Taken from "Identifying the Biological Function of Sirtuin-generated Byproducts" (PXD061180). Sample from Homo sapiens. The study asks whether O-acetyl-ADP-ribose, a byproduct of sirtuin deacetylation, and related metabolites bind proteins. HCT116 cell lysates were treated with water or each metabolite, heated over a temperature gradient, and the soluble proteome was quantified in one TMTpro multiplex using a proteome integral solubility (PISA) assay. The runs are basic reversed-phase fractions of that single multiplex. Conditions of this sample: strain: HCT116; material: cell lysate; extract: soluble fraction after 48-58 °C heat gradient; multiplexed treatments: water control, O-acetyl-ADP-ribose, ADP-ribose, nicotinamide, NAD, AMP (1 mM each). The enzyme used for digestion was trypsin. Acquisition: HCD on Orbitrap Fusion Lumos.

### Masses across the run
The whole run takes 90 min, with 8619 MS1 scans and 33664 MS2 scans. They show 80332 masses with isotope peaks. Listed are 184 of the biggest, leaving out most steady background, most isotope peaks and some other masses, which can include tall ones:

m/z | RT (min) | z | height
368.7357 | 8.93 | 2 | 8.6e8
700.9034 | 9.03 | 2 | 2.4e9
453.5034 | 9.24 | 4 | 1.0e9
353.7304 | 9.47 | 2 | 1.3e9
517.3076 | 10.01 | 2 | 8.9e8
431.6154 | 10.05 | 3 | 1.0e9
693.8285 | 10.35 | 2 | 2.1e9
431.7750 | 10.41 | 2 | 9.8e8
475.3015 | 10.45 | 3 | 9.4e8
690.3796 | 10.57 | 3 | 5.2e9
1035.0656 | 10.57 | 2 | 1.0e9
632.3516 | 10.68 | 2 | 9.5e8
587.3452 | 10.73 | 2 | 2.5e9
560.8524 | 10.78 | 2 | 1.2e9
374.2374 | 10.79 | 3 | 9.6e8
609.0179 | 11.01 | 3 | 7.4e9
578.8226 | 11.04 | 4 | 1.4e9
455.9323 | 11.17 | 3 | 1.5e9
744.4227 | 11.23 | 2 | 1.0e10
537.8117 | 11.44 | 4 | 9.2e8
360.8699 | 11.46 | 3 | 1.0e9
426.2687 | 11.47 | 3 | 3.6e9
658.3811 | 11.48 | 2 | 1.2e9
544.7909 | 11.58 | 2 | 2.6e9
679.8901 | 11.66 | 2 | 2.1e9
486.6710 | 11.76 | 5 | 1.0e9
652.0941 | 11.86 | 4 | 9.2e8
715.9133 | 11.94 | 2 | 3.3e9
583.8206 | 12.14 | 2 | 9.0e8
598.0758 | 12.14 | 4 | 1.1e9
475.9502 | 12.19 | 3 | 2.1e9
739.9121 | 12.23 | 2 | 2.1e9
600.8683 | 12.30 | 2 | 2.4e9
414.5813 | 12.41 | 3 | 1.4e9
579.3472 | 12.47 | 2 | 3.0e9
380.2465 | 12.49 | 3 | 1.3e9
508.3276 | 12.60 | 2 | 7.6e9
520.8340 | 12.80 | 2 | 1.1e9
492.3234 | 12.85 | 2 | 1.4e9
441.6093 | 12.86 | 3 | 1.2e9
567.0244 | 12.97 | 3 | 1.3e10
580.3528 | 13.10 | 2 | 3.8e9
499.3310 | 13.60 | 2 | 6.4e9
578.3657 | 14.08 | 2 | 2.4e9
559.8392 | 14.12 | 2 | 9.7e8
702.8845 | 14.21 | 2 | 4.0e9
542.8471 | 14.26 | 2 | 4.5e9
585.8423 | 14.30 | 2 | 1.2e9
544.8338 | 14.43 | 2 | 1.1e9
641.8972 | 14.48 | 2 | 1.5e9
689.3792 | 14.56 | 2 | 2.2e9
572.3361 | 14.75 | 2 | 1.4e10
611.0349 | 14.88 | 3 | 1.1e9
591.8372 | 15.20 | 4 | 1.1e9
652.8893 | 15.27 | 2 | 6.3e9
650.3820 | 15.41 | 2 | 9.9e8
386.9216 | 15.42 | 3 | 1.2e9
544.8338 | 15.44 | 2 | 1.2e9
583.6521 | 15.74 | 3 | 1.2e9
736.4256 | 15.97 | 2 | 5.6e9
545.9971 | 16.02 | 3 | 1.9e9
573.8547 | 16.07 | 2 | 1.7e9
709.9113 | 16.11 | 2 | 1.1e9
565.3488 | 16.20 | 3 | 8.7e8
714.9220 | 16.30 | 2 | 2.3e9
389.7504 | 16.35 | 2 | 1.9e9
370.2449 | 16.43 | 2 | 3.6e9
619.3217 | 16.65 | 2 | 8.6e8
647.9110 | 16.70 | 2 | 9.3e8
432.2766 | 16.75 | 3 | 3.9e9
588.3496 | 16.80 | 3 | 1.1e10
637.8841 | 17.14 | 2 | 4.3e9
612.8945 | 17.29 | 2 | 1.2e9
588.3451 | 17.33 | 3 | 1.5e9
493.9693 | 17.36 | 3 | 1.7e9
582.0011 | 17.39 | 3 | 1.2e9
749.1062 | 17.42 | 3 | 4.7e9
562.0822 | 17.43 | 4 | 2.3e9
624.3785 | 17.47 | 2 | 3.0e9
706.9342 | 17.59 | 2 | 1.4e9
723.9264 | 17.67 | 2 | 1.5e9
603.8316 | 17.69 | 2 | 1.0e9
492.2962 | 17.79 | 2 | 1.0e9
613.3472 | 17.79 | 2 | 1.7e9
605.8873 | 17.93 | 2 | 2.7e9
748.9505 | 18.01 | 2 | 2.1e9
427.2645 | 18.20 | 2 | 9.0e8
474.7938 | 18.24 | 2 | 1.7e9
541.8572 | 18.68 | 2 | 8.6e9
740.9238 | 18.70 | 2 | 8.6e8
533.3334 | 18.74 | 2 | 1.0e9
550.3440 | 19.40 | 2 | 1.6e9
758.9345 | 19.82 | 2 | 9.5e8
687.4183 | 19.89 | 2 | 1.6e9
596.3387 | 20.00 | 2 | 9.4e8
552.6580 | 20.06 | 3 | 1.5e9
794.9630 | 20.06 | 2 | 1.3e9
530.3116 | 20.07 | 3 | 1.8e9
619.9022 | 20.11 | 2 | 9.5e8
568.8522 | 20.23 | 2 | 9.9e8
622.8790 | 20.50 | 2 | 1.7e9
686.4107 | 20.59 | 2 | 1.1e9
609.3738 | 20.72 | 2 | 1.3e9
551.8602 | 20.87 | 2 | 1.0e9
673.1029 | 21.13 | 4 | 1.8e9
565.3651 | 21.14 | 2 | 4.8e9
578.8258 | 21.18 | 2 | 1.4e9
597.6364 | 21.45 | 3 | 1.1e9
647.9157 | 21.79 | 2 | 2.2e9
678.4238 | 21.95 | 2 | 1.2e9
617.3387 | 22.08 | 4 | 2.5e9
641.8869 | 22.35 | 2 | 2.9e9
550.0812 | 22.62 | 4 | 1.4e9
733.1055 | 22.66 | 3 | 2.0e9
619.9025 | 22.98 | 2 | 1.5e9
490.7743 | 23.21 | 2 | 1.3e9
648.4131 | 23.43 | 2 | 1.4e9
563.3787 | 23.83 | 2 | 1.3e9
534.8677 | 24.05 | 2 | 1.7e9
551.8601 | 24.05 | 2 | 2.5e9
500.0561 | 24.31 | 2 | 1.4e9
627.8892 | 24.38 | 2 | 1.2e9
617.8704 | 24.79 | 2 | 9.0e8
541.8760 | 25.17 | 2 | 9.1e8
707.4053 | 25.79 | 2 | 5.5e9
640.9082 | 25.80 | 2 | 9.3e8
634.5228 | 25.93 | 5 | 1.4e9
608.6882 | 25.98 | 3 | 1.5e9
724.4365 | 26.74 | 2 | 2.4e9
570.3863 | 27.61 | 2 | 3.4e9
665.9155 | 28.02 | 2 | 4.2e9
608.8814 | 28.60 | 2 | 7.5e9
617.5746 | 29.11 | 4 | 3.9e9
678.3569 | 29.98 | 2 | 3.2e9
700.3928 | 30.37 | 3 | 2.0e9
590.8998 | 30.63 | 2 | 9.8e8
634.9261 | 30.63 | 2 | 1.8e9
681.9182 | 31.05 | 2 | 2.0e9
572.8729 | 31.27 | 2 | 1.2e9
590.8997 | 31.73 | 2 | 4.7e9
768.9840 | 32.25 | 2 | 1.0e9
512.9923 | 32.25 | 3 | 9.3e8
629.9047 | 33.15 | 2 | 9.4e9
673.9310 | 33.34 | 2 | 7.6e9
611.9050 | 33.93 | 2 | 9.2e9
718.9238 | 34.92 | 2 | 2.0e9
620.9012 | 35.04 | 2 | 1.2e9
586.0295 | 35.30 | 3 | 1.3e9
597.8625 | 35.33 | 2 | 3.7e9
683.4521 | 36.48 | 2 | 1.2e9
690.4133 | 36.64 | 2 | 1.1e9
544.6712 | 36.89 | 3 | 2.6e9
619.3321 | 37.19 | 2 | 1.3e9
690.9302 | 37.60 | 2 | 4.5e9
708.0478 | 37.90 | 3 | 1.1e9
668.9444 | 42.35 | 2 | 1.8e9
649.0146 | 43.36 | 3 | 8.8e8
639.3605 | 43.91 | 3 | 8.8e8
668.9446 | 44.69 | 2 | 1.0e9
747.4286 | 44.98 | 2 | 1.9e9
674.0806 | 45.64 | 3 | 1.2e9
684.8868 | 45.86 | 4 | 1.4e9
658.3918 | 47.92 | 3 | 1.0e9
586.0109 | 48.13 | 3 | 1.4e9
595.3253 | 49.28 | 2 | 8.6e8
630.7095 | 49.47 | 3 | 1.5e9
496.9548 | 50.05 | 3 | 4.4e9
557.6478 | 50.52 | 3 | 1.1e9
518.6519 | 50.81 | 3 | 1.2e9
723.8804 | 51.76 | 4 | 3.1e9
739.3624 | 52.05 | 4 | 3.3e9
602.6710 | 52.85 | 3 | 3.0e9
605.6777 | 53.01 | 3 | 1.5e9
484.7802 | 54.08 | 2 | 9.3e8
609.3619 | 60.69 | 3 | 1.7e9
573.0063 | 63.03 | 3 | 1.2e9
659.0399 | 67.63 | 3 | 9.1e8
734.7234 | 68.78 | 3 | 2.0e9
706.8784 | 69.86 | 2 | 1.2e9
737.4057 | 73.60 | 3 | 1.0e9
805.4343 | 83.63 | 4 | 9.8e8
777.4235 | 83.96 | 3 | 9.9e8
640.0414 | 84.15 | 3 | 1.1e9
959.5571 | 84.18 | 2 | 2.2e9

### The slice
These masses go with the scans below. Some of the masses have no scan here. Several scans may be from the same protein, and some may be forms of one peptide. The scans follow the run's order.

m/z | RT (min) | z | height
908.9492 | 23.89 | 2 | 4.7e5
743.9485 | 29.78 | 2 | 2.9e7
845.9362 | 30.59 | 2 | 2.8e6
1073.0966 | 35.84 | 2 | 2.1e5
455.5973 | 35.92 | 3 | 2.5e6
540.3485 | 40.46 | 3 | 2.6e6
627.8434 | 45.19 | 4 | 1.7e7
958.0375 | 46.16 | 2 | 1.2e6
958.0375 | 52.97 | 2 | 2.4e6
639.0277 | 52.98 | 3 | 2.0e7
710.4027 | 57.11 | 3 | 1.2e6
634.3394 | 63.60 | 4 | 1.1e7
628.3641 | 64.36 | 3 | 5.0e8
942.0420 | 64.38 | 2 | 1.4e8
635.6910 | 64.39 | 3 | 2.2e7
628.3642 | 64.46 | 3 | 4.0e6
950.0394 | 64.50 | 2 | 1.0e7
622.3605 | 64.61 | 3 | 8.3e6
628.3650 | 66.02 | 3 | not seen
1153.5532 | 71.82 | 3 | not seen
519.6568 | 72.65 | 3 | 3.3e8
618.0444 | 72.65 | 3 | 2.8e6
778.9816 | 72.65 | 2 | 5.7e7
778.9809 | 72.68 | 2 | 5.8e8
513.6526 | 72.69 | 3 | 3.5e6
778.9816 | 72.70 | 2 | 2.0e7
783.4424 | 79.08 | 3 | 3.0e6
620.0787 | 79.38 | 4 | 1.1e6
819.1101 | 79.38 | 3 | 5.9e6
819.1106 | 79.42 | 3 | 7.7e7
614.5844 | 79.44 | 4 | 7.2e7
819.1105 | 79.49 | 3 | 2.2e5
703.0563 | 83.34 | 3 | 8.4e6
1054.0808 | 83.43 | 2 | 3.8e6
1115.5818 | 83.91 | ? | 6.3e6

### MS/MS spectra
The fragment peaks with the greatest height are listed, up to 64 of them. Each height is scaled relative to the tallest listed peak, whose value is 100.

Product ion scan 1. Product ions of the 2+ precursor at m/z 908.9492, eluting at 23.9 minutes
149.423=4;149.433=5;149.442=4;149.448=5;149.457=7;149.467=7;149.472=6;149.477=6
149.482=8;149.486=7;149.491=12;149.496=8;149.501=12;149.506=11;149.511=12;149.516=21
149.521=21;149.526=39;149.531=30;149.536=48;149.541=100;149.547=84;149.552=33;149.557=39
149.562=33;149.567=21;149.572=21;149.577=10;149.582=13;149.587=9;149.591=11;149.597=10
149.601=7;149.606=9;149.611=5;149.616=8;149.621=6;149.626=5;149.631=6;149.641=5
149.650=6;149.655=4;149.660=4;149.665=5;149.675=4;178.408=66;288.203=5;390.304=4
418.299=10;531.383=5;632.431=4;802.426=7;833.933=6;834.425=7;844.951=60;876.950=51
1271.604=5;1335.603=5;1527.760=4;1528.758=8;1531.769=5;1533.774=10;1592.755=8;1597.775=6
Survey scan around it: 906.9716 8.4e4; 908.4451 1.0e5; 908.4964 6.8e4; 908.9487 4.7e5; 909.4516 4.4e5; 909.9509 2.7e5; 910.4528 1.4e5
Peptide: (+304.21)-ILTC(+57.02)M(+15.99)QGM(+15.99)EEIR, probability 0.90
Marked peaks: 288.203: y2, 390.304: a1, 418.299: b1, 531.383: b2, 632.431: b3, 876.950: prec-CH4SO++, 1271.604: b8, 1335.603: y11-CH4SO

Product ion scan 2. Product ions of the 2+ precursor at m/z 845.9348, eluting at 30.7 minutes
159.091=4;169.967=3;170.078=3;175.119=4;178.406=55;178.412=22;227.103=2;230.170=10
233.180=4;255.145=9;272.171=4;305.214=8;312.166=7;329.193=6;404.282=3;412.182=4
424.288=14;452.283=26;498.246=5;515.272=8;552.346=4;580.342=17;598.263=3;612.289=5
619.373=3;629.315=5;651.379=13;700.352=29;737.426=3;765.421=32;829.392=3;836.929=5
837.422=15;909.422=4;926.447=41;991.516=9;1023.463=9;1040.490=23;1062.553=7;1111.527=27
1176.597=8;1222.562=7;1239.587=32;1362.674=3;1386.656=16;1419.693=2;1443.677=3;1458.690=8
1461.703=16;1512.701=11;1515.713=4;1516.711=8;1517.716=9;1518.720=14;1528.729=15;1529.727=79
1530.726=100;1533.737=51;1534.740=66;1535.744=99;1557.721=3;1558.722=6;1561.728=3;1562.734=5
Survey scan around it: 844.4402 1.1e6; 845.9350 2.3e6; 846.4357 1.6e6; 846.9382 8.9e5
Peptide: (+304.21)-FQANPEANWGPR, probability 0.99
Marked peaks: 159.091: imm(W), 175.119: y1, 255.145: y2-NH3, 272.171: y2, 305.214: intact tag, 312.166: y3-NH3, 329.193: y3, 412.182: internal ANPE, 424.288: a1, 452.283: b1, 498.246: y4-NH3, 515.272: y4, 552.346: a2, 580.342: b2, 598.263: internal PEANW, 612.289: y5-NH3, 629.315: y5, 651.379: b3, 700.352: y6, 737.426: a4, 765.421: b4, 829.392: y7, 836.929: prec-H2O++, 837.422: prec-NH3++, 909.422: y8-NH3, 926.447: y8, 991.516: b6, 1023.463: y9-NH3, 1040.490: y9, 1062.553: b7, 1111.527: y10, 1176.597: b8, 1222.562: y11-NH3, 1239.587: y11, 1362.674: b9, 1419.693: b10

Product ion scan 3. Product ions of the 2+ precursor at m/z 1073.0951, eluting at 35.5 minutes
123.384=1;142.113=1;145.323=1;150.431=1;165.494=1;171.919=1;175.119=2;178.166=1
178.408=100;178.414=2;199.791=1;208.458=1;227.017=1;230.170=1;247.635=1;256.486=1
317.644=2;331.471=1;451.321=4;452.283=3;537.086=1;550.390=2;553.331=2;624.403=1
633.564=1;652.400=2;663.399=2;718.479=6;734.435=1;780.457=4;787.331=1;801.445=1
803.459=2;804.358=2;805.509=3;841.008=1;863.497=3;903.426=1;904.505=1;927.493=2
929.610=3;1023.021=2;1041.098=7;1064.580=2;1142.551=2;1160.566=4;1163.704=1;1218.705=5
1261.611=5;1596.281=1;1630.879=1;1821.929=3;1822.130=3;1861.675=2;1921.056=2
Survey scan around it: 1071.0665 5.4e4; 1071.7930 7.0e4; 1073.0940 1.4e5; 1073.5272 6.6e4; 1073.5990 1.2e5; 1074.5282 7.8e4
Peptide: (+304.21)-FTVQM(+15.99)PTSQSPAVK(+304.21), probability 0.99
Marked peaks: 451.321: y1, 452.283: b1, 550.390: y2, 553.331: b2, 624.403: a3, 652.400: b3, 718.479: y4, 780.457: b4, 805.509: y5, 863.497: b5-CH4SO, 927.493: b5, 1041.098: prec-CH4SO++, 1064.580: prec-NH3++, 1218.705: y9, 1630.879: b13-CH4SO

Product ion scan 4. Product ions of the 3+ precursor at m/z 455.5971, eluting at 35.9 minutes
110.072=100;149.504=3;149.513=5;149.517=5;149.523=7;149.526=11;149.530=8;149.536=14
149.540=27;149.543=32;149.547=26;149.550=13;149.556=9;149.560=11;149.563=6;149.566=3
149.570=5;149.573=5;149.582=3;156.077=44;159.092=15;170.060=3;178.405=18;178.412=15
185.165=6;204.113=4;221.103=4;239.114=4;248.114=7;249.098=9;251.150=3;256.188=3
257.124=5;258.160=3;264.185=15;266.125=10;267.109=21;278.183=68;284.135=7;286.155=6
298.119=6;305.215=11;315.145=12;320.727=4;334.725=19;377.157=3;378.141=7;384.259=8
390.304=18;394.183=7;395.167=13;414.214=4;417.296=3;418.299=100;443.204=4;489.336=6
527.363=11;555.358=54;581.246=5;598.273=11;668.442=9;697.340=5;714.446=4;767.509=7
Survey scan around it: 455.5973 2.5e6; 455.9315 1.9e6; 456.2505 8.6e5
Peptide: (+304.21)-LHLVWQQH, probability 0.99
Marked peaks: 110.072: imm(H), 156.077: y1, 159.092: imm(W), 251.150: internal HL, 257.124: internal QQ, 258.160: internal VW-CO, 266.125: y2-H2O, 267.109: y2-NH3, 278.183: b2++, 284.135: y2, 286.155: internal VW, 305.215: intact tag, 315.145: internal WQ, 334.725: b3++, 384.259: b4++, 390.304: a1, 394.183: y3-H2O, 395.167: y3-NH3, 414.214: internal VWQ, 418.299: b1, 443.204: internal WQQ, 527.363: a2, 555.358: b2, 581.246: y4-NH3, 598.273: y4, 668.442: b3, 697.340: y5, 767.509: b4

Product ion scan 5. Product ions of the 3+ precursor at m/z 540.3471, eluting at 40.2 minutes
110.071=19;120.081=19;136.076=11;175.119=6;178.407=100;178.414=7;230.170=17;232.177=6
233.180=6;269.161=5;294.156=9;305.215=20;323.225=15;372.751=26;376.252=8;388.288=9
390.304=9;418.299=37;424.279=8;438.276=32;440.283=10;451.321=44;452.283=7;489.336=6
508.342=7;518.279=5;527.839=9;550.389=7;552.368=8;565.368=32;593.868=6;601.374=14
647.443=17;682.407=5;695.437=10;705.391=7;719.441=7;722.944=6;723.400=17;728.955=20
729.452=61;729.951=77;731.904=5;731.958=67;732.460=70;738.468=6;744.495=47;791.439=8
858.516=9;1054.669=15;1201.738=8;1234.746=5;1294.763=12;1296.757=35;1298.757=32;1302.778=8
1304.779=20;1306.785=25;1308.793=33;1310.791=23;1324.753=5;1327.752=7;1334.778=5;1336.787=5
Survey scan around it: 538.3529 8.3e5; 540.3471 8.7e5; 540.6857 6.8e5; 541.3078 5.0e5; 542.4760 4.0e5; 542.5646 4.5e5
Peptide: (+304.21)-LFPGRPPVK(+304.21), probability 0.99
Marked peaks: 120.081: imm(F), 305.215: intact tag, 372.751: y4++, 390.304: a1, 418.299: b1, 438.276: b5++, 451.321: y1, 527.839: y7++, 550.389: y2, 565.368: b2, 601.374: y8++, 647.443: y3, 719.441: b4, 744.495: y4, 858.516: b5-NH3, 1054.669: y7, 1201.738: y8

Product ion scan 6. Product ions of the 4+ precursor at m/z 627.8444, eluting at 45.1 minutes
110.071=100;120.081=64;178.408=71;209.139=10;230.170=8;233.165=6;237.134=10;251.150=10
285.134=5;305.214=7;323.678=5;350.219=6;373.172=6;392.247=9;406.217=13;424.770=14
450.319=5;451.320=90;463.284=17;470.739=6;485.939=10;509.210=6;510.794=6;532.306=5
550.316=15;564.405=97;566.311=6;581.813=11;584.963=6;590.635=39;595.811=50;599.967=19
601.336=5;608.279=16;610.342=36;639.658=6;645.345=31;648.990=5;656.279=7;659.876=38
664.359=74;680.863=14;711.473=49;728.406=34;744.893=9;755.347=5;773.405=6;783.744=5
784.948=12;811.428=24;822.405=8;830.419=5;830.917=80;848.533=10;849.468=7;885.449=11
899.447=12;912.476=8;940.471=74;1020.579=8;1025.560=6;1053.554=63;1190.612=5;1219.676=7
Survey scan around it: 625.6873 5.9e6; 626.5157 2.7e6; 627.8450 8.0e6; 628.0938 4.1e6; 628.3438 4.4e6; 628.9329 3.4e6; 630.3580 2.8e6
Peptide: (+304.21)-SASNFELHVAQGDHFIK(+304.21), probability 0.99
Marked peaks: 110.071: imm(H), 120.081: imm(F), 209.139: internal HV-CO, 237.134: internal HV, 251.150: internal LH, 285.134: internal HF, 305.214: intact tag, 350.219: internal LHV, 392.247: b1, 424.770: y4++, 451.320: y1, 463.284: b2, 485.939: y10+++, 510.794: y6++, 532.306: b3-H2O, 550.316: b3, 564.405: y2, 566.311: y7-NH3++, 595.811: b8++, 599.967: b14+++, 601.336: y8-H2O++, 610.342: y8++, 645.345: b9++, 648.990: b15+++, 659.876: y9++, 664.359: b4, 680.863: b10++, 711.473: y3, 728.406: y10++, 744.893: b11++, 773.405: b12++, 784.948: y11++, 811.428: b5, 822.405: b13-NH3++, 830.917: b13++, 848.533: y4, 849.468: y12++, 899.447: b14++, 912.476: a6, 940.471: b6, 1020.579: y6, 1025.560: a7, 1053.554: b7, 1190.612: b8, 1219.676: y8

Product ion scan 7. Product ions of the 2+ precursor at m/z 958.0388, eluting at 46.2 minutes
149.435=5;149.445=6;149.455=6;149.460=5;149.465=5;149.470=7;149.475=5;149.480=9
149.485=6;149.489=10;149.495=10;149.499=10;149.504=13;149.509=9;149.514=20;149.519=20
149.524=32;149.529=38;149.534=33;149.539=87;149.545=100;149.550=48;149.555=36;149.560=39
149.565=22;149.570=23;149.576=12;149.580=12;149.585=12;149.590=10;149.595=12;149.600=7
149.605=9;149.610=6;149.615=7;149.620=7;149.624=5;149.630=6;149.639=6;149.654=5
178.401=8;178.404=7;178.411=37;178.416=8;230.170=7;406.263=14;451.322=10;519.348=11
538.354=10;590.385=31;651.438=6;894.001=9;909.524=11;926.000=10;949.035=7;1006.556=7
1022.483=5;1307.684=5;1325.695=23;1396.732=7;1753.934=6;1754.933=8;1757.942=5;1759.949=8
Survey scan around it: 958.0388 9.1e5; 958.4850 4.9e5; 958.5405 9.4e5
Peptide: (+304.21)-TLAPTW(+31.99)EELSK(+304.21), probability 0.40
Marked peaks: 406.263: b1, 451.322: y1, 519.348: b2, 538.354: y2, 590.385: b3, 651.438: y3, 909.524: y5, 949.035: prec-H2O++, 1006.556: b6, 1307.684: y8-H2O, 1325.695: y8, 1396.732: y9

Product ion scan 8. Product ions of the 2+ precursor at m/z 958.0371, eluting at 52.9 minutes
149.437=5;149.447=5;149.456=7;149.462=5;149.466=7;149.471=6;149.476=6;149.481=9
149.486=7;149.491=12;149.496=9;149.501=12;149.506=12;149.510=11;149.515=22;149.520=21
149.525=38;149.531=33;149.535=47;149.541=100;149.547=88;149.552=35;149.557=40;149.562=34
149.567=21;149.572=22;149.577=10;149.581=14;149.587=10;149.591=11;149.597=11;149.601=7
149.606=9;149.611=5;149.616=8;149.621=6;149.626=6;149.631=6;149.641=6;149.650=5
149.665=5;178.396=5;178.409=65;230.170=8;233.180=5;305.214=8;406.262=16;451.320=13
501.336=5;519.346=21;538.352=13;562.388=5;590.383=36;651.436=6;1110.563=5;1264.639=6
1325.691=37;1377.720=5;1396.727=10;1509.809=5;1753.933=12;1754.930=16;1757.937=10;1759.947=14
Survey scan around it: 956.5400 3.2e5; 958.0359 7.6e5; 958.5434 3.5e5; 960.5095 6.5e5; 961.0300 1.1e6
Peptide: (+304.21)-TLAPTW(+31.99)EELSK(+304.21), probability 0.85
Marked peaks: 305.214: intact tag, 406.262: b1, 451.320: y1, 501.336: b2-H2O, 519.346: b2, 538.352: y2, 562.388: a3, 590.383: b3, 651.436: y3, 1110.563: y6-NH3, 1264.639: b8, 1325.691: y8, 1377.720: b9, 1396.727: y9, 1509.809: y10

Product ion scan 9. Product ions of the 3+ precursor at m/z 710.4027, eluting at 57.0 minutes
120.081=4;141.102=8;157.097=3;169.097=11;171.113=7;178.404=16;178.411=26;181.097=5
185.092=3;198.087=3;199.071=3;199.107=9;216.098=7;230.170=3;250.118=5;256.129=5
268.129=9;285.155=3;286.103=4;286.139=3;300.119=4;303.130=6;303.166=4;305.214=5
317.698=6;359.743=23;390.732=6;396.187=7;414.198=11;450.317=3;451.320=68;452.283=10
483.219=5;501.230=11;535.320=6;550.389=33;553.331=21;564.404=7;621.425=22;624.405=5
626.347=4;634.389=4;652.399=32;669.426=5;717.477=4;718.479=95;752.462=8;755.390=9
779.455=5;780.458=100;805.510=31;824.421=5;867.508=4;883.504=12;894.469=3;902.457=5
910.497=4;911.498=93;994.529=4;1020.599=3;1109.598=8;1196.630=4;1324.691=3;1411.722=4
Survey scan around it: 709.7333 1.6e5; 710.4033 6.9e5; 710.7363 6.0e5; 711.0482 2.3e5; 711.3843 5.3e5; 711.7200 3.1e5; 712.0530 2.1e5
Relative to scan 3, the neutral mass is about 15.99 Da lighter. The peaks in common include scan 3's b1, b2, b3, b4, y1, y2, y4 and y5. Moved by the same mass: scan 3's b5 to 911.498.
Peptide: (+304.21)-FTVQMPTSQSPAVK(+304.21), probability 0.99
Marked peaks: 120.081: imm(F), 141.102: internal PA-CO, 157.097: internal SP-CO, 169.097: internal PA, 171.113: internal AV, 181.097: internal PT-H2O, 185.092: internal SP, 198.087: internal SQ-H2O, 199.107: internal PT, 216.098: internal SQ, 256.129: internal SPA, 268.129: internal PTS-H2O, 286.139: internal PTS, 303.130: internal SQS, 305.214: intact tag, 359.743: y4++, 414.198: internal PTSQ, 451.320: y1, 452.283: b1, 501.230: internal PTSQS, 535.320: b2-H2O, 550.389: y2, 553.331: b2, 621.425: y3, 624.405: a3, 634.389: b3-H2O, 652.399: b3, 718.479: y4, 752.462: a4, 780.458: b4, 805.510: y5, 883.504: a5, 894.469: b5-NH3, 911.498: b5, 1020.599: y7, 1109.598: b7, 1196.630: b8, 1324.691: b9, 1411.722: b10

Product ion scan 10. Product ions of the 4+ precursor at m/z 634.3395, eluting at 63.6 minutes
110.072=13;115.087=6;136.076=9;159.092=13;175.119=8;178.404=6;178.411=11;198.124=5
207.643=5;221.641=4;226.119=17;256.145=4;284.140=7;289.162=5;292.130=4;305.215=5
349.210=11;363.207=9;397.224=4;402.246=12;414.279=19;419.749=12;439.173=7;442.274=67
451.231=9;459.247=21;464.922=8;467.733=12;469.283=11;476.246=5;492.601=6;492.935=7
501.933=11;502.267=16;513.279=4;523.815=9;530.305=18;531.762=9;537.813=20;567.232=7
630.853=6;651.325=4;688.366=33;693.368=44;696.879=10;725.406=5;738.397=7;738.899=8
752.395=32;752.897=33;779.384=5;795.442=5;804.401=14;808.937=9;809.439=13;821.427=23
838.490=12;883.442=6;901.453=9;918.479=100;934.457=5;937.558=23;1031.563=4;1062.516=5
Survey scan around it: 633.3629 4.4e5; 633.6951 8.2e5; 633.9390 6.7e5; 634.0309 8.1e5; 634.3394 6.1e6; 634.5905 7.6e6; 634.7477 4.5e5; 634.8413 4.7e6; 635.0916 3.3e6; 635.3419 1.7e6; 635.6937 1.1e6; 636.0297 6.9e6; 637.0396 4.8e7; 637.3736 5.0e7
Peptide: (+304.21)-HPWIVHWDQLPQYQLNR, probability 0.99
Marked peaks: 110.072: imm(H), 136.076: imm(Y), 159.092: imm(W), 175.119: y1, 198.124: internal PQ-CO, 221.641: b1++, 226.119: internal PQ, 256.145: internal PW-CO, 284.140: internal PW, 289.162: y2, 292.130: internal QY, 305.215: intact tag, 363.207: b3++, 397.224: internal PWI, 402.246: y3, 414.279: a1, 419.749: b4++, 439.173: internal HWD, 442.274: b1, 451.231: y7-NH3++, 459.247: b8+++, 469.283: b5++, 501.933: b9+++, 502.267: internal LPQY, 513.279: y4-NH3, 530.305: y4, 537.813: b6++, 567.232: internal HWDQ, 630.853: b7++, 688.366: b8++, 693.368: y5, 725.406: b3, 752.395: b9++, 752.897: b9++ 13C, 804.401: y6-NH3, 808.937: b10++, 809.439: b10++ 13C, 821.427: y6, 838.490: b4, 901.453: y7-NH3, 918.479: y7, 937.558: b5, 1031.563: y8

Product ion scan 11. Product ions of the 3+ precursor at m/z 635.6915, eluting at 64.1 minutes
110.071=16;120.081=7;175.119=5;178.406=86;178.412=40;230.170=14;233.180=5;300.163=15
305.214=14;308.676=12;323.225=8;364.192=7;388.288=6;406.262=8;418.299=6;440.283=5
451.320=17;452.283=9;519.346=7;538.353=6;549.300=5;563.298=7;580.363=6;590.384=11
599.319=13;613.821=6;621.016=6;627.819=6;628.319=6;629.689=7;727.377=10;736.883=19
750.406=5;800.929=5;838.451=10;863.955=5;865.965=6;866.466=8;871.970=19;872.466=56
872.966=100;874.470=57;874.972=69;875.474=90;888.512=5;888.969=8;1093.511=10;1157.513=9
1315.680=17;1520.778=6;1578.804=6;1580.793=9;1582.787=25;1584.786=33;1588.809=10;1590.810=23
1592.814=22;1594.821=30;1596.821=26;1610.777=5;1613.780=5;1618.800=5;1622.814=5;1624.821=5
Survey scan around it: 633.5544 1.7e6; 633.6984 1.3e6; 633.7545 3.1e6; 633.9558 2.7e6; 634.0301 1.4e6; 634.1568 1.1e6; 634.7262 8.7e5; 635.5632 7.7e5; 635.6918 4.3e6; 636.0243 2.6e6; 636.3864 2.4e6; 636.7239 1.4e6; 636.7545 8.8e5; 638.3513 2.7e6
Peptide: (+304.21)-TLAPTWEELSK(+304.21) and a sodium ion in place of a proton (+21.982 Da), position not fixed by the fragments, probability 0.40
Marked peaks: 305.214: intact tag, 406.262: b1, 451.320: y1, 519.346: b2, 538.353: y2, 590.384: b3, 629.689: prec-H2O+++, 750.406: y10++, 1315.680: y8

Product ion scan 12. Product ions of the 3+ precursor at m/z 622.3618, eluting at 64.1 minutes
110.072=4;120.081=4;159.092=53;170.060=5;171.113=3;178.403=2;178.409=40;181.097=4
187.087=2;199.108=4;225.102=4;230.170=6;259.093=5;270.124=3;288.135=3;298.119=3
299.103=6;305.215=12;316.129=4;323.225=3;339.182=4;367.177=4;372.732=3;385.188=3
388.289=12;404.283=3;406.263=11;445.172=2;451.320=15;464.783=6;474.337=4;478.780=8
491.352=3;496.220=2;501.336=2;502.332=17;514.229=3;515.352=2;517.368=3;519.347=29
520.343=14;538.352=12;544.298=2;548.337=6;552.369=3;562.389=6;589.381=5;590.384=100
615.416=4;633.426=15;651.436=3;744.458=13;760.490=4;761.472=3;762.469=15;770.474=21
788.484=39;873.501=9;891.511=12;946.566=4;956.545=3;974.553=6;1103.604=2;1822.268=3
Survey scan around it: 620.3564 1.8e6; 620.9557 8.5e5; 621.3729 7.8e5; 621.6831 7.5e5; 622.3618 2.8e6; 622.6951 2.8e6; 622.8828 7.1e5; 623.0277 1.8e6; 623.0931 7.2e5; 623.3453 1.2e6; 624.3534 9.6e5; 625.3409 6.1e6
Peptide: unidentified

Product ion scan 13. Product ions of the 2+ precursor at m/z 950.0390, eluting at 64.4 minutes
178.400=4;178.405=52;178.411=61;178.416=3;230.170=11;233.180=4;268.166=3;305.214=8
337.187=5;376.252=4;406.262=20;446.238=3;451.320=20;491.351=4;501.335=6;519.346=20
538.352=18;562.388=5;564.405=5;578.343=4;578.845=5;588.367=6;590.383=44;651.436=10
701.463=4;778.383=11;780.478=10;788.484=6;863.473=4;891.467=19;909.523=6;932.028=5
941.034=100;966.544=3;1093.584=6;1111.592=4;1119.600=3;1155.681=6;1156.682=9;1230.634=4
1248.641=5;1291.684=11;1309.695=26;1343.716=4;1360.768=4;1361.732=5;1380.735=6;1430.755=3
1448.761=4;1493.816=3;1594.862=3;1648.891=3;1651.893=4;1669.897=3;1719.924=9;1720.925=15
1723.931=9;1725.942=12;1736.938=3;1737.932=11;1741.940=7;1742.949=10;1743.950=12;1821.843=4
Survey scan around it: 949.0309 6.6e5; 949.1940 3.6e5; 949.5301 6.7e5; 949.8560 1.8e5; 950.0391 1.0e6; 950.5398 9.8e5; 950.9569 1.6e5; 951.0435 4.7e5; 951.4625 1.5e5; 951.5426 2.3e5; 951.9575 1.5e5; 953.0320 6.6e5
Against scan 8, the neutral mass is about 16.00 Da lighter. The peaks in common include scan 8's b1, b2, b3, y1, y2 and y3. Shifted by that mass: that scan's b8 to 1248.641, b9 to 1361.732, y8 to 1309.695, y9 to 1380.735, y10 to 1493.816.
Peptide: (+304.21)-TLAPTW(+15.99)EELSK(+304.21), probability 0.90
Marked peaks: 305.214: intact tag, 406.262: b1, 451.320: y1, 491.351: a2, 501.335: b2-H2O, 519.346: b2, 538.352: y2, 562.388: a3, 590.383: b3, 651.436: y3, 780.478: y4, 788.484: b5, 909.523: y5, 941.034: prec-H2O++, 1093.584: y6-H2O, 1111.592: y6, 1119.600: b7, 1230.634: b8-H2O, 1248.641: b8, 1291.684: y8-H2O, 1309.695: y8, 1343.716: b9-H2O, 1361.732: b9, 1380.735: y9, 1430.755: b10-H2O, 1448.761: b10, 1493.816: y10

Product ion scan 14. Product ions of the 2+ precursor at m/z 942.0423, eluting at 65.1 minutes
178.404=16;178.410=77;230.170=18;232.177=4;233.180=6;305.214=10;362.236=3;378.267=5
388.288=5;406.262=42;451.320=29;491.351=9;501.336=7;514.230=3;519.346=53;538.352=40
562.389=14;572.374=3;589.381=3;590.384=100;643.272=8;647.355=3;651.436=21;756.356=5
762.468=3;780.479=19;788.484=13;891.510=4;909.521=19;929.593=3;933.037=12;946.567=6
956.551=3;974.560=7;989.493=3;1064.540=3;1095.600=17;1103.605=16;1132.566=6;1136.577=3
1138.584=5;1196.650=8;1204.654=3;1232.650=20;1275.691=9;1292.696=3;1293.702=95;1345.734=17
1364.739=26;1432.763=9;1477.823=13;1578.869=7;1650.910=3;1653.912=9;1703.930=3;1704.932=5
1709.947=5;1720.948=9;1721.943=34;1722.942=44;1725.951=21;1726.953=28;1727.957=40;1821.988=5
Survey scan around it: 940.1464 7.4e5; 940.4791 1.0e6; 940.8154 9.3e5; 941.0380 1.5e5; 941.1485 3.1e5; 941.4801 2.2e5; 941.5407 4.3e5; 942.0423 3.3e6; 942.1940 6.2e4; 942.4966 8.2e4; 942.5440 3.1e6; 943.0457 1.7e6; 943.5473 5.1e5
Against scan 13, this peptide measures about 15.99 Da lighter. The peaks in common include scan 13's b2, b3, b5, y1, y2, y3, y4 and y5. Moved by the same mass: that scan's b7 to 1103.605, b8 to 1232.650, b9 to 1345.734, b10 to 1432.763, y6 to 1095.600.
Peptide: (+304.21)-TLAPTWEELSK(+304.21), probability 0.99
Marked peaks: 305.214: intact tag, 378.267: a1, 406.262: b1, 451.320: y1, 491.351: a2, 501.336: b2-H2O, 514.230: internal PTWE, 519.346: b2, 538.352: y2, 562.389: a3, 572.374: b3-H2O, 590.384: b3, 643.272: internal PTWEE, 647.355: y8++, 651.436: y3, 756.356: internal PTWEEL, 762.468: y4-H2O, 780.479: y4, 788.484: b5, 891.510: y5-H2O, 909.521: y5, 933.037: prec-H2O++, 946.567: a6, 956.551: b6-H2O, 974.560: b6, 1095.600: y6, 1103.605: b7, 1196.650: y7, 1204.654: a8, 1232.650: b8, 1275.691: y8-H2O, 1293.702: y8, 1345.734: b9, 1364.739: y9, 1432.763: b10, 1477.823: y10

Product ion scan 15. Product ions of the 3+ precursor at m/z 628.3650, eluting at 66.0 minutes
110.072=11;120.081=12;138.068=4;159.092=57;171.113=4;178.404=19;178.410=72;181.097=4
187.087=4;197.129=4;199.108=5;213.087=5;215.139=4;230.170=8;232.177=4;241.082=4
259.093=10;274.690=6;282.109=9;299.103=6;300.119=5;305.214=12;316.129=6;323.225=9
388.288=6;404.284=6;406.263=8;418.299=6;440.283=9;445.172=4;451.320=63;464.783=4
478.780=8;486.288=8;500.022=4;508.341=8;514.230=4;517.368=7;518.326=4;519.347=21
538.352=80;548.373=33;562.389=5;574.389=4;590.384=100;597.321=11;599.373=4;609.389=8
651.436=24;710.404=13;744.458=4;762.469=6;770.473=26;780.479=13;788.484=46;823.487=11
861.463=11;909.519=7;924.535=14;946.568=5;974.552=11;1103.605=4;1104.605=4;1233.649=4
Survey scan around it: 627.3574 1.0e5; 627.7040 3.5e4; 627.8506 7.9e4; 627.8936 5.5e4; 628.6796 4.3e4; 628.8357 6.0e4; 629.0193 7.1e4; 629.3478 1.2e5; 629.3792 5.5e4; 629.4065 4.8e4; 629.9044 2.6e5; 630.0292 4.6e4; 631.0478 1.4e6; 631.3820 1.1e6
Same neutral mass as scan 14, in a different charge state. Shared peaks include that scan's b3, b5, b7, y1, y2, y3, y4 and y5.
Peptide: (+304.21)-TLAPTWEELSK(+304.21), probability 0.99
Marked peaks: 159.092: imm(W), 171.113: internal PT-CO, 181.097: internal PT-H2O, 199.108: internal PT, 241.082: internal EE-H2O, 259.093: internal EE, 305.214: intact tag, 316.129: internal WE, 406.263: b1, 445.172: internal WEE, 451.320: y1, 514.230: internal PTWE, 519.347: b2, 538.352: y2, 562.389: a3, 590.384: b3, 651.436: y3, 762.469: y4-H2O, 770.473: b5-H2O, 780.479: y4, 788.484: b5, 909.519: y5, 1103.605: b7, 1104.605: b7 13C

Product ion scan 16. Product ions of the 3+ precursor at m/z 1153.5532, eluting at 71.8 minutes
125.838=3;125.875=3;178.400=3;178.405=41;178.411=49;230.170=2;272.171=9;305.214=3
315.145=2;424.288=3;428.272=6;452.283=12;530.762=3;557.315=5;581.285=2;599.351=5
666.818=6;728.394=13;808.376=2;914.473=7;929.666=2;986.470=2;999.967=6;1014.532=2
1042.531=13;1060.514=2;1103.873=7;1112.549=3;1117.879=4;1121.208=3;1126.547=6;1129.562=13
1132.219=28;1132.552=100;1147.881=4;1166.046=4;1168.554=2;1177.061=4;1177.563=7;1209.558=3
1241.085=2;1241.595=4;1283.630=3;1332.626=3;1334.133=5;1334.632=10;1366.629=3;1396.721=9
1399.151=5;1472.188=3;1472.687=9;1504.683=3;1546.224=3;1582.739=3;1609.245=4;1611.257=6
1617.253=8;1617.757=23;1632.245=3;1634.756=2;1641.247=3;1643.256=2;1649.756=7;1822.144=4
Peptide: (+304.21)-FFEWQSPGLPNTAAM(+15.99)ENGTGPYGEERPR, probability 0.99
Marked peaks: 272.171: y2, 305.214: intact tag, 424.288: a1, 428.272: y3, 452.283: b1, 530.762: y9++, 557.315: y4, 581.285: y10++, 599.351: b2, 666.818: y12++, 728.394: b3, 914.473: b4, 986.470: y8-NH3, 1014.532: a5, 1042.531: b5, 1060.514: y9, 1129.562: b6, 1132.219: prec-CH4SO+++, 1132.552: prec-CH4SO+++ 13C, 1147.881: prec-NH3+++, 1283.630: b8, 1332.626: y12, 1396.721: b9

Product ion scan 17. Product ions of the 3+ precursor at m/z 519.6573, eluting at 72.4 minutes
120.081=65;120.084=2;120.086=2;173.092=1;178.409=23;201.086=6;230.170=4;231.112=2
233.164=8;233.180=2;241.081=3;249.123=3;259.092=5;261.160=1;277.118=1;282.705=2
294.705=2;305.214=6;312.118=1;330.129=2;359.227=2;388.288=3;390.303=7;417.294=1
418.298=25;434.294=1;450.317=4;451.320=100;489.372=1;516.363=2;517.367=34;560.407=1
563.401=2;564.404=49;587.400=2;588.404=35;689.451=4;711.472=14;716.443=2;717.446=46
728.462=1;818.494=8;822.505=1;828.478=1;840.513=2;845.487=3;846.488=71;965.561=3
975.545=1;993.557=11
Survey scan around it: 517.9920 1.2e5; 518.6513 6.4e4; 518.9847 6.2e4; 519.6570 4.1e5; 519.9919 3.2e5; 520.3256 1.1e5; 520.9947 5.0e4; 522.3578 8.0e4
Peptide: (+304.21)-IVAEEFLK(+304.21), probability 0.99
Marked peaks: 120.081: imm(F), 173.092: internal AE-CO, 201.086: internal AE, 233.164: internal FL-CO, 241.081: internal EE-H2O, 249.123: internal EF-CO, 259.092: internal EE, 261.160: internal FL, 277.118: internal EF, 282.705: y2++, 305.214: intact tag, 312.118: internal AEE-H2O, 330.129: internal AEE, 390.303: a1, 418.298: b1, 434.294: y1-NH3, 451.320: y1, 489.372: a2, 517.367: b2, 560.407: a3, 564.404: y2, 588.404: b3, 689.451: a4, 711.472: y3, 717.446: b4, 818.494: a5, 822.505: y4-H2O, 828.478: b5-H2O, 840.513: y4, 846.488: b5, 965.561: a6, 975.545: b6-H2O, 993.557: b6

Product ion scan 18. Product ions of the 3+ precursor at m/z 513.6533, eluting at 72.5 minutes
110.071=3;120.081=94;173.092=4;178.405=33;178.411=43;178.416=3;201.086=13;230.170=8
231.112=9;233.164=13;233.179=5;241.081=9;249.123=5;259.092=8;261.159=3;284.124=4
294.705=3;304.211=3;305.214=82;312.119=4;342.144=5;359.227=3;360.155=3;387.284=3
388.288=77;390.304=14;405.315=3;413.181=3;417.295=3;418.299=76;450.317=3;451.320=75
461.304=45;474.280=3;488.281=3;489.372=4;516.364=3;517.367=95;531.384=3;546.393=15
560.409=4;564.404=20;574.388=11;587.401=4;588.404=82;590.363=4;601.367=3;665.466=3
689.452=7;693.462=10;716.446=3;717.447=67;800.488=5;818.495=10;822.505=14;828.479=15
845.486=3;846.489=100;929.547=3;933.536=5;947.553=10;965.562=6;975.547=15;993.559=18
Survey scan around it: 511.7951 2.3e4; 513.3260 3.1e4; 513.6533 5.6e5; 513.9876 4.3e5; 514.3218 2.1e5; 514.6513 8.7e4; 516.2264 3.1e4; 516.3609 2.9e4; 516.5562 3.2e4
Peptide: none found

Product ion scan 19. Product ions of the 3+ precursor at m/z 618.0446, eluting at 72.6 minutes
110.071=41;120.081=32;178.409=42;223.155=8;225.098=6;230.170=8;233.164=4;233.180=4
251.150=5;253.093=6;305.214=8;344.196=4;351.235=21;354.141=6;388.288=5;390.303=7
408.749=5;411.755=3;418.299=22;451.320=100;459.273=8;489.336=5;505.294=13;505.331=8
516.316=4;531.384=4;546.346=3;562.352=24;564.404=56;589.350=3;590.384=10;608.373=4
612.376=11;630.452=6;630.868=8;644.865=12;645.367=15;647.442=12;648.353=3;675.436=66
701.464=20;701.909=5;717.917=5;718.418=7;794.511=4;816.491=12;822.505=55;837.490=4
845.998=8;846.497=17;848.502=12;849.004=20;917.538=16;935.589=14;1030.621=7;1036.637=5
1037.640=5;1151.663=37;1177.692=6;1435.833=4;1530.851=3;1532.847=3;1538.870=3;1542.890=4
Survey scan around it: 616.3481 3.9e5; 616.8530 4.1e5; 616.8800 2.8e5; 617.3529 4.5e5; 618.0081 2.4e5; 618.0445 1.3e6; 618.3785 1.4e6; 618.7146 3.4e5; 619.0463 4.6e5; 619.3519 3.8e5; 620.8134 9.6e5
Peptide: (+304.21)-ISGIFLTN(+0.98)HIK(+304.21), probability 0.99
Marked peaks: 110.071: imm(H), 120.081: imm(F), 223.155: internal HI-CO, 225.098: internal N(+0.98)H-CO, 251.150: internal HI, 253.093: internal N(+0.98)H, 305.214: intact tag, 351.235: y3++, 354.141: internal TN(+0.98)H, 390.303: a1, 408.749: y4++, 418.299: b1, 451.320: y1, 459.273: y5++, 505.331: b2, 562.352: b3, 564.404: y2, 589.350: y7++, 644.865: b9++, 645.367: b9++ 13C, 647.442: a4, 675.436: b4, 701.464: y3, 717.917: y10++, 718.418: y10++ 13C, 794.511: a5, 816.491: y4, 822.505: b5, 917.538: y5, 935.589: b6, 1030.621: y6, 1036.637: b7, 1037.640: b7 13C, 1151.663: b8, 1177.692: y7

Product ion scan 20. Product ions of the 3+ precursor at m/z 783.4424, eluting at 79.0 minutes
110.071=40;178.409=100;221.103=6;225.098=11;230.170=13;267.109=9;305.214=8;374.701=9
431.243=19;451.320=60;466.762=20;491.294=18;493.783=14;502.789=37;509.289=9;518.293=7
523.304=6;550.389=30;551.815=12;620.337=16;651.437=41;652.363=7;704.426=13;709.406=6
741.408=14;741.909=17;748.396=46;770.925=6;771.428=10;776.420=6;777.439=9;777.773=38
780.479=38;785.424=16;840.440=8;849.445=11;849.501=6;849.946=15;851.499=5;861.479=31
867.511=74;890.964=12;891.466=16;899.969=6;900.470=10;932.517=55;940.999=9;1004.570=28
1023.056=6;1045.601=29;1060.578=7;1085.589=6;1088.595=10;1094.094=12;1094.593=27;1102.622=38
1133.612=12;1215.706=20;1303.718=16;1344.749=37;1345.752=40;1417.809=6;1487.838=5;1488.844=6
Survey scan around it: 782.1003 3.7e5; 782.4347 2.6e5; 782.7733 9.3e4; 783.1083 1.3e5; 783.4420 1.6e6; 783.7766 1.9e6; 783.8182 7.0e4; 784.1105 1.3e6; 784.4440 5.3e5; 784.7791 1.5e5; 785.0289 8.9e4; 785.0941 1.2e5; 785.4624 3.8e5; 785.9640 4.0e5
Peptide: (+304.21)-WEQLALGLEHSETVK(+304.21), probability 0.99
Marked peaks: 110.071: imm(H), 225.098: internal HS, 267.109: internal EH, 305.214: intact tag, 451.320: y1, 491.294: b1, 493.783: y6-H2O++, 502.789: y6++, 550.389: y2, 620.337: b2, 651.437: y3, 652.363: y9++, 741.408: b10++, 741.909: b10++ 13C, 748.396: b3, 777.439: prec-H2O+++, 777.773: prec-NH3+++, 780.479: y4, 840.440: b12-H2O++, 849.445: b12++, 849.501: y5-H2O, 849.946: b12++ 13C, 861.479: b4, 867.511: y5, 890.964: b13-H2O++, 891.466: b13-H2O++ 13C, 899.969: b13++, 900.470: b13++ 13C, 932.517: b5, 1004.570: y6, 1045.601: b6, 1085.589: b7-NH3, 1102.622: b7, 1133.612: y7, 1215.706: b8, 1303.718: y9, 1344.749: b9, 1345.752: b9 13C, 1487.838: y11, 1488.844: y11 13C

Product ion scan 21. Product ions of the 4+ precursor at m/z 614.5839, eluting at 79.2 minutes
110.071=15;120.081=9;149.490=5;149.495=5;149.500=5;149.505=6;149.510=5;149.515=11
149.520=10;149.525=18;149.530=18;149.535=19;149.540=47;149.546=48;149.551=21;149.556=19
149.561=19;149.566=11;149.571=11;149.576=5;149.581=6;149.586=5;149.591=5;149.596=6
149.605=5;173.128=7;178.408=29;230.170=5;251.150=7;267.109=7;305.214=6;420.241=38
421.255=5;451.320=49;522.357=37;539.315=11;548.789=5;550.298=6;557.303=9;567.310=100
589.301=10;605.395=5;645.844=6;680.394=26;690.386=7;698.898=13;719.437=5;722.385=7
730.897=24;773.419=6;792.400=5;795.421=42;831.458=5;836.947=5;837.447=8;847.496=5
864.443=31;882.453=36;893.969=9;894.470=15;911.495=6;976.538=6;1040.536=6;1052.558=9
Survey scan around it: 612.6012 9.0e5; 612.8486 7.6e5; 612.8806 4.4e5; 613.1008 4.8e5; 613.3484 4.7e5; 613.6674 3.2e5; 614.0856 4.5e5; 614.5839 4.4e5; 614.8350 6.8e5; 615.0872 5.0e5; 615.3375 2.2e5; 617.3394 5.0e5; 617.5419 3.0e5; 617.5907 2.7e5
Peptide: (+304.21)-DFIDSLGLLHEQNM(+15.99)AK(+304.21), probability 0.99
Marked peaks: 110.071: imm(H), 120.081: imm(F), 251.150: internal LH, 267.109: internal HE, 305.214: intact tag, 420.241: b1, 421.255: internal GLLH, 451.320: y1, 522.357: y2, 539.315: a2, 557.303: y7-CH4SO++, 567.310: b2, 589.301: y7++, 605.395: y3-CH4SO, 645.844: y8++, 680.394: b3, 698.898: y10-CH4SO++, 719.437: y4-CH4SO, 722.385: y10-NH3++, 730.897: y10++, 795.421: b4, 836.947: b12++, 837.447: b12++ 13C, 847.496: y5-CH4SO, 864.443: b5-H2O, 882.453: b5, 893.969: b13++, 894.470: y5-NH3, 911.495: y5, 976.538: y6-CH4SO, 1040.536: y6, 1052.558: b7

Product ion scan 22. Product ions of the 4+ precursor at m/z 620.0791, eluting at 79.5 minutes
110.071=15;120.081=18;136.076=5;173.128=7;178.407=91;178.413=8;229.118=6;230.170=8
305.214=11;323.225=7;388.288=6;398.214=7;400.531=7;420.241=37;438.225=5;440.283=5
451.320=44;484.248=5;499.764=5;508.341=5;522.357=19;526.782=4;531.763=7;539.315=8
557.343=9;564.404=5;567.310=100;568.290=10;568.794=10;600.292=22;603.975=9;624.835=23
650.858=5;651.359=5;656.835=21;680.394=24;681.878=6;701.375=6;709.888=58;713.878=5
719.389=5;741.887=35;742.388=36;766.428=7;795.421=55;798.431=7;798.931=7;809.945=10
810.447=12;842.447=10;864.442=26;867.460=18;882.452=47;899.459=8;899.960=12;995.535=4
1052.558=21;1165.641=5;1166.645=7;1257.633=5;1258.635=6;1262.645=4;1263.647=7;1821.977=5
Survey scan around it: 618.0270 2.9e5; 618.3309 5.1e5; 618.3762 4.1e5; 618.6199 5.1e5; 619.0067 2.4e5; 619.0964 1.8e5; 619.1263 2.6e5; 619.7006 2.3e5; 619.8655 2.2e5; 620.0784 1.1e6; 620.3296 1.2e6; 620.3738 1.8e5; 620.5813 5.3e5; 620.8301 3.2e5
Relative to scan 21, this peptide measures about 21.98 Da heavier. Recurring here: scan 21's b1, b2, b3, b4, b5, b7, y1 and y2. Shifted by that mass, divided by the ion's charge: scan 21's y7++ to 600.292, y8++ to 656.835, y10++ to 741.887.
Peptide: (+304.21)-DFIDSLGLLHEQNM(+15.99)AK(+304.21) with a sodium ion in place of a proton (+21.982 Da) (unlocalised), probability 0.90
Marked peaks: 110.071: imm(H), 120.081: imm(F), 229.118: internal ID, 305.214: intact tag, 400.531: y7+++, 420.241: b1, 438.225: y8+++, 451.320: y1, 499.764: y6-CH4SO++, 522.357: y2, 531.763: y6++, 539.315: a2, 567.310: b2, 568.290: y7-CH4SO++, 568.794: y7-CH4SO++ 13C, 600.292: y7++, 624.835: y8-CH4SO++, 656.835: y8++, 680.394: b3, 709.888: y10-CH4SO++, 741.887: y10++, 742.388: y10++ 13C, 766.428: y11-CH4SO++, 795.421: b4, 798.431: y11++, 798.931: y11++ 13C, 864.442: b5-H2O, 867.460: y13-CH4SO++, 882.452: b5, 899.459: y13++, 899.960: y13++ 13C, 995.535: b6, 1052.558: b7, 1165.641: b8, 1166.645: b8 13C

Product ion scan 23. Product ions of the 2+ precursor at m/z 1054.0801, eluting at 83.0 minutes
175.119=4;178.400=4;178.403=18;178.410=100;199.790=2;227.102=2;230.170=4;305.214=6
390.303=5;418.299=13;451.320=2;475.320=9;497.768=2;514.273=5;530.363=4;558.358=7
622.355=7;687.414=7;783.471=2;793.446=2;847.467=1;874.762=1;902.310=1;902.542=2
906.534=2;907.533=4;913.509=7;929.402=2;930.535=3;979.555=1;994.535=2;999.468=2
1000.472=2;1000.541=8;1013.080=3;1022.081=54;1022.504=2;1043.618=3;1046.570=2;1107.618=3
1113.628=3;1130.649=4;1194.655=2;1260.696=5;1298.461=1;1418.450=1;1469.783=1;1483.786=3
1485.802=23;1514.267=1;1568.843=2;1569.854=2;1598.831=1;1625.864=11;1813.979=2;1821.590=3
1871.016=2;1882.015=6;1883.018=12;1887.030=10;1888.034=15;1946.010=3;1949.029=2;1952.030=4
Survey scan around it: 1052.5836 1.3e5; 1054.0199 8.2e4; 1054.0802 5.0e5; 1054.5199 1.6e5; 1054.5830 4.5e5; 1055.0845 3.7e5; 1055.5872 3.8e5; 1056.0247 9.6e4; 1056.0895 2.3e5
Peptide: (+304.21)-LGM(+15.99)PQFLSPEAQSLLR, probability 0.99
Marked peaks: 175.119: y1, 305.214: intact tag, 390.303: a1, 418.299: b1, 475.320: b2, 558.358: b3-CH4SO, 622.355: b3, 687.414: y6, 783.471: b5-CH4SO, 847.467: b5, 913.509: y8, 930.535: b6-CH4SO, 994.535: b6, 1000.541: y9, 1022.081: prec-CH4SO++, 1043.618: b7-CH4SO, 1107.618: b7, 1113.628: y10, 1130.649: b8-CH4SO, 1194.655: b8, 1260.696: y11, 1485.802: y13, 1568.843: y14-CH4SO, 1569.854: y14-CH4SO 13C, 1625.864: y15-CH4SO

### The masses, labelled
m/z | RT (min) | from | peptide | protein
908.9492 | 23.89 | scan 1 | (+304.21)-ILTC(+57.02)M(+15.99)QGM(+15.99)EEIR | UBR1
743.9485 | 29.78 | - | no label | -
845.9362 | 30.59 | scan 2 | (+304.21)-FQANPEANWGPR | TRMT1
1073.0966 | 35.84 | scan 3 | (+304.21)-FTVQM(+15.99)PTSQSPAVK(+304.21) | TAF9
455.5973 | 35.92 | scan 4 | (+304.21)-LHLVWQQH | UBR1
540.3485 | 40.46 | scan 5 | (+304.21)-LFPGRPPVK(+304.21) | QSOX2
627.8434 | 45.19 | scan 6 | (+304.21)-SASNFELHVAQGDHFIK(+304.21) | TXNDC5
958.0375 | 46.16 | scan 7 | (+304.21)-TLAPTW(+31.99)EELSK(+304.21) (only a guess) | TXNDC5, if the peptide is right
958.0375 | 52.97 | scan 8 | (+304.21)-TLAPTW(+31.99)EELSK(+304.21) | TXNDC5
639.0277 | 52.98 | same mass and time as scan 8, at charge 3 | (+304.21)-TLAPTW(+31.99)EELSK(+304.21) | TXNDC5
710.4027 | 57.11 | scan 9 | (+304.21)-FTVQMPTSQSPAVK(+304.21) | TAF9
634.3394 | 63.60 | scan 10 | (+304.21)-HPWIVHWDQLPQYQLNR | RPS6KA3
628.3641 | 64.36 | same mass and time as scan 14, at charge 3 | (+304.21)-TLAPTWEELSK(+304.21) | TXNDC5
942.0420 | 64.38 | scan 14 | (+304.21)-TLAPTWEELSK(+304.21) | TXNDC5
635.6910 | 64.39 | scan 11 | (+304.21)-TLAPTWEELSK(+304.21), carrying a sodium ion in place of a proton (+21.982 Da) at an undetermined site (only a guess) | TXNDC5, if the peptide is right
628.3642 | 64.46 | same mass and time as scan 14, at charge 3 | (+304.21)-TLAPTWEELSK(+304.21) | TXNDC5
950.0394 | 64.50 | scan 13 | (+304.21)-TLAPTW(+15.99)EELSK(+304.21) | TXNDC5
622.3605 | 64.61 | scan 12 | no label | -
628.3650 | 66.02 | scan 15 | (+304.21)-TLAPTWEELSK(+304.21) | TXNDC5
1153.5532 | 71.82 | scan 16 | (+304.21)-FFEWQSPGLPNTAAM(+15.99)ENGTGPYGEERPR | TRMT1
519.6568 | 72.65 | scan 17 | (+304.21)-IVAEEFLK(+304.21) | ARPC4
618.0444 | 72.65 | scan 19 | (+304.21)-ISGIFLTN(+0.98)HIK(+304.21) | QSOX2
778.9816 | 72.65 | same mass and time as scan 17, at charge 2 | (+304.21)-IVAEEFLK(+304.21) | ARPC4
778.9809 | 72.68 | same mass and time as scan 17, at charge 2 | (+304.21)-IVAEEFLK(+304.21) | ARPC4
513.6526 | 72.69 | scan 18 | no label | -
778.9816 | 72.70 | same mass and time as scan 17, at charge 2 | (+304.21)-IVAEEFLK(+304.21) | ARPC4
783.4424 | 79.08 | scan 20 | (+304.21)-WEQLALGLEHSETVK(+304.21) | TXNDC5
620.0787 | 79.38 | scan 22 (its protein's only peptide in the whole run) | (+304.21)-DFIDSLGLLHEQNM(+15.99)AK(+304.21) + a sodium ion in place of a proton (+21.982 Da) (site open) | EIF3M (rests on one peptide)
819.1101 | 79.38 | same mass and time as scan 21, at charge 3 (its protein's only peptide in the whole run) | (+304.21)-DFIDSLGLLHEQNM(+15.99)AK(+304.21) | EIF3M (rests on one peptide)
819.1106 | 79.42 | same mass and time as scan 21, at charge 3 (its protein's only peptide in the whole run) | (+304.21)-DFIDSLGLLHEQNM(+15.99)AK(+304.21) | EIF3M (rests on one peptide)
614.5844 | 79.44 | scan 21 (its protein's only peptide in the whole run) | (+304.21)-DFIDSLGLLHEQNM(+15.99)AK(+304.21) | EIF3M (rests on one peptide)
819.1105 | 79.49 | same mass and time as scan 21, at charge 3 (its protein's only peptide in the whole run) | (+304.21)-DFIDSLGLLHEQNM(+15.99)AK(+304.21) | EIF3M (rests on one peptide)
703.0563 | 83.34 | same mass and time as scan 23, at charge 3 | (+304.21)-LGM(+15.99)PQFLSPEAQSLLR | RPS6KA3
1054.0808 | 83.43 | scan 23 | (+304.21)-LGM(+15.99)PQFLSPEAQSLLR | RPS6KA3
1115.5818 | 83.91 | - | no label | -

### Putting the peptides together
- Scans 1 and 4: 2 peptides of E3 ubiquitin-protein ligase UBR1 (UBR1, Q8IWV7). These scans cover residues 508-519 and 1718-1725 of its 1749 residues.
- Scans 2 and 16: 2 peptides of tRNA (guanine(26)-N(2))-dimethyltransferase (TRMT1, Q9NXH9). These scans cover residues 23-50 and 551-562 of its 659 residues.
- Scans 5 and 19: 2 peptides of Sulfhydryl oxidase 2 (QSOX2, Q6ZRP7). These scans cover residues 363-371 and 404-414 of its 698 residues.
- Scans 6, 8, 13, 14, 15 and 20: 3 peptides of Thioredoxin domain-containing protein 5 (TXNDC5, Q8NBS9). These scans cover residues 195-211, 227-241 and 355-365 of its 432 residues. Scans 7 and 11 may belong here too.
- Scans 10 and 23: 2 peptides of Ribosomal protein S6 kinase alpha-3 (RPS6KA3, P51812). These scans cover residues 285-300 and 676-692 of its 740 residues.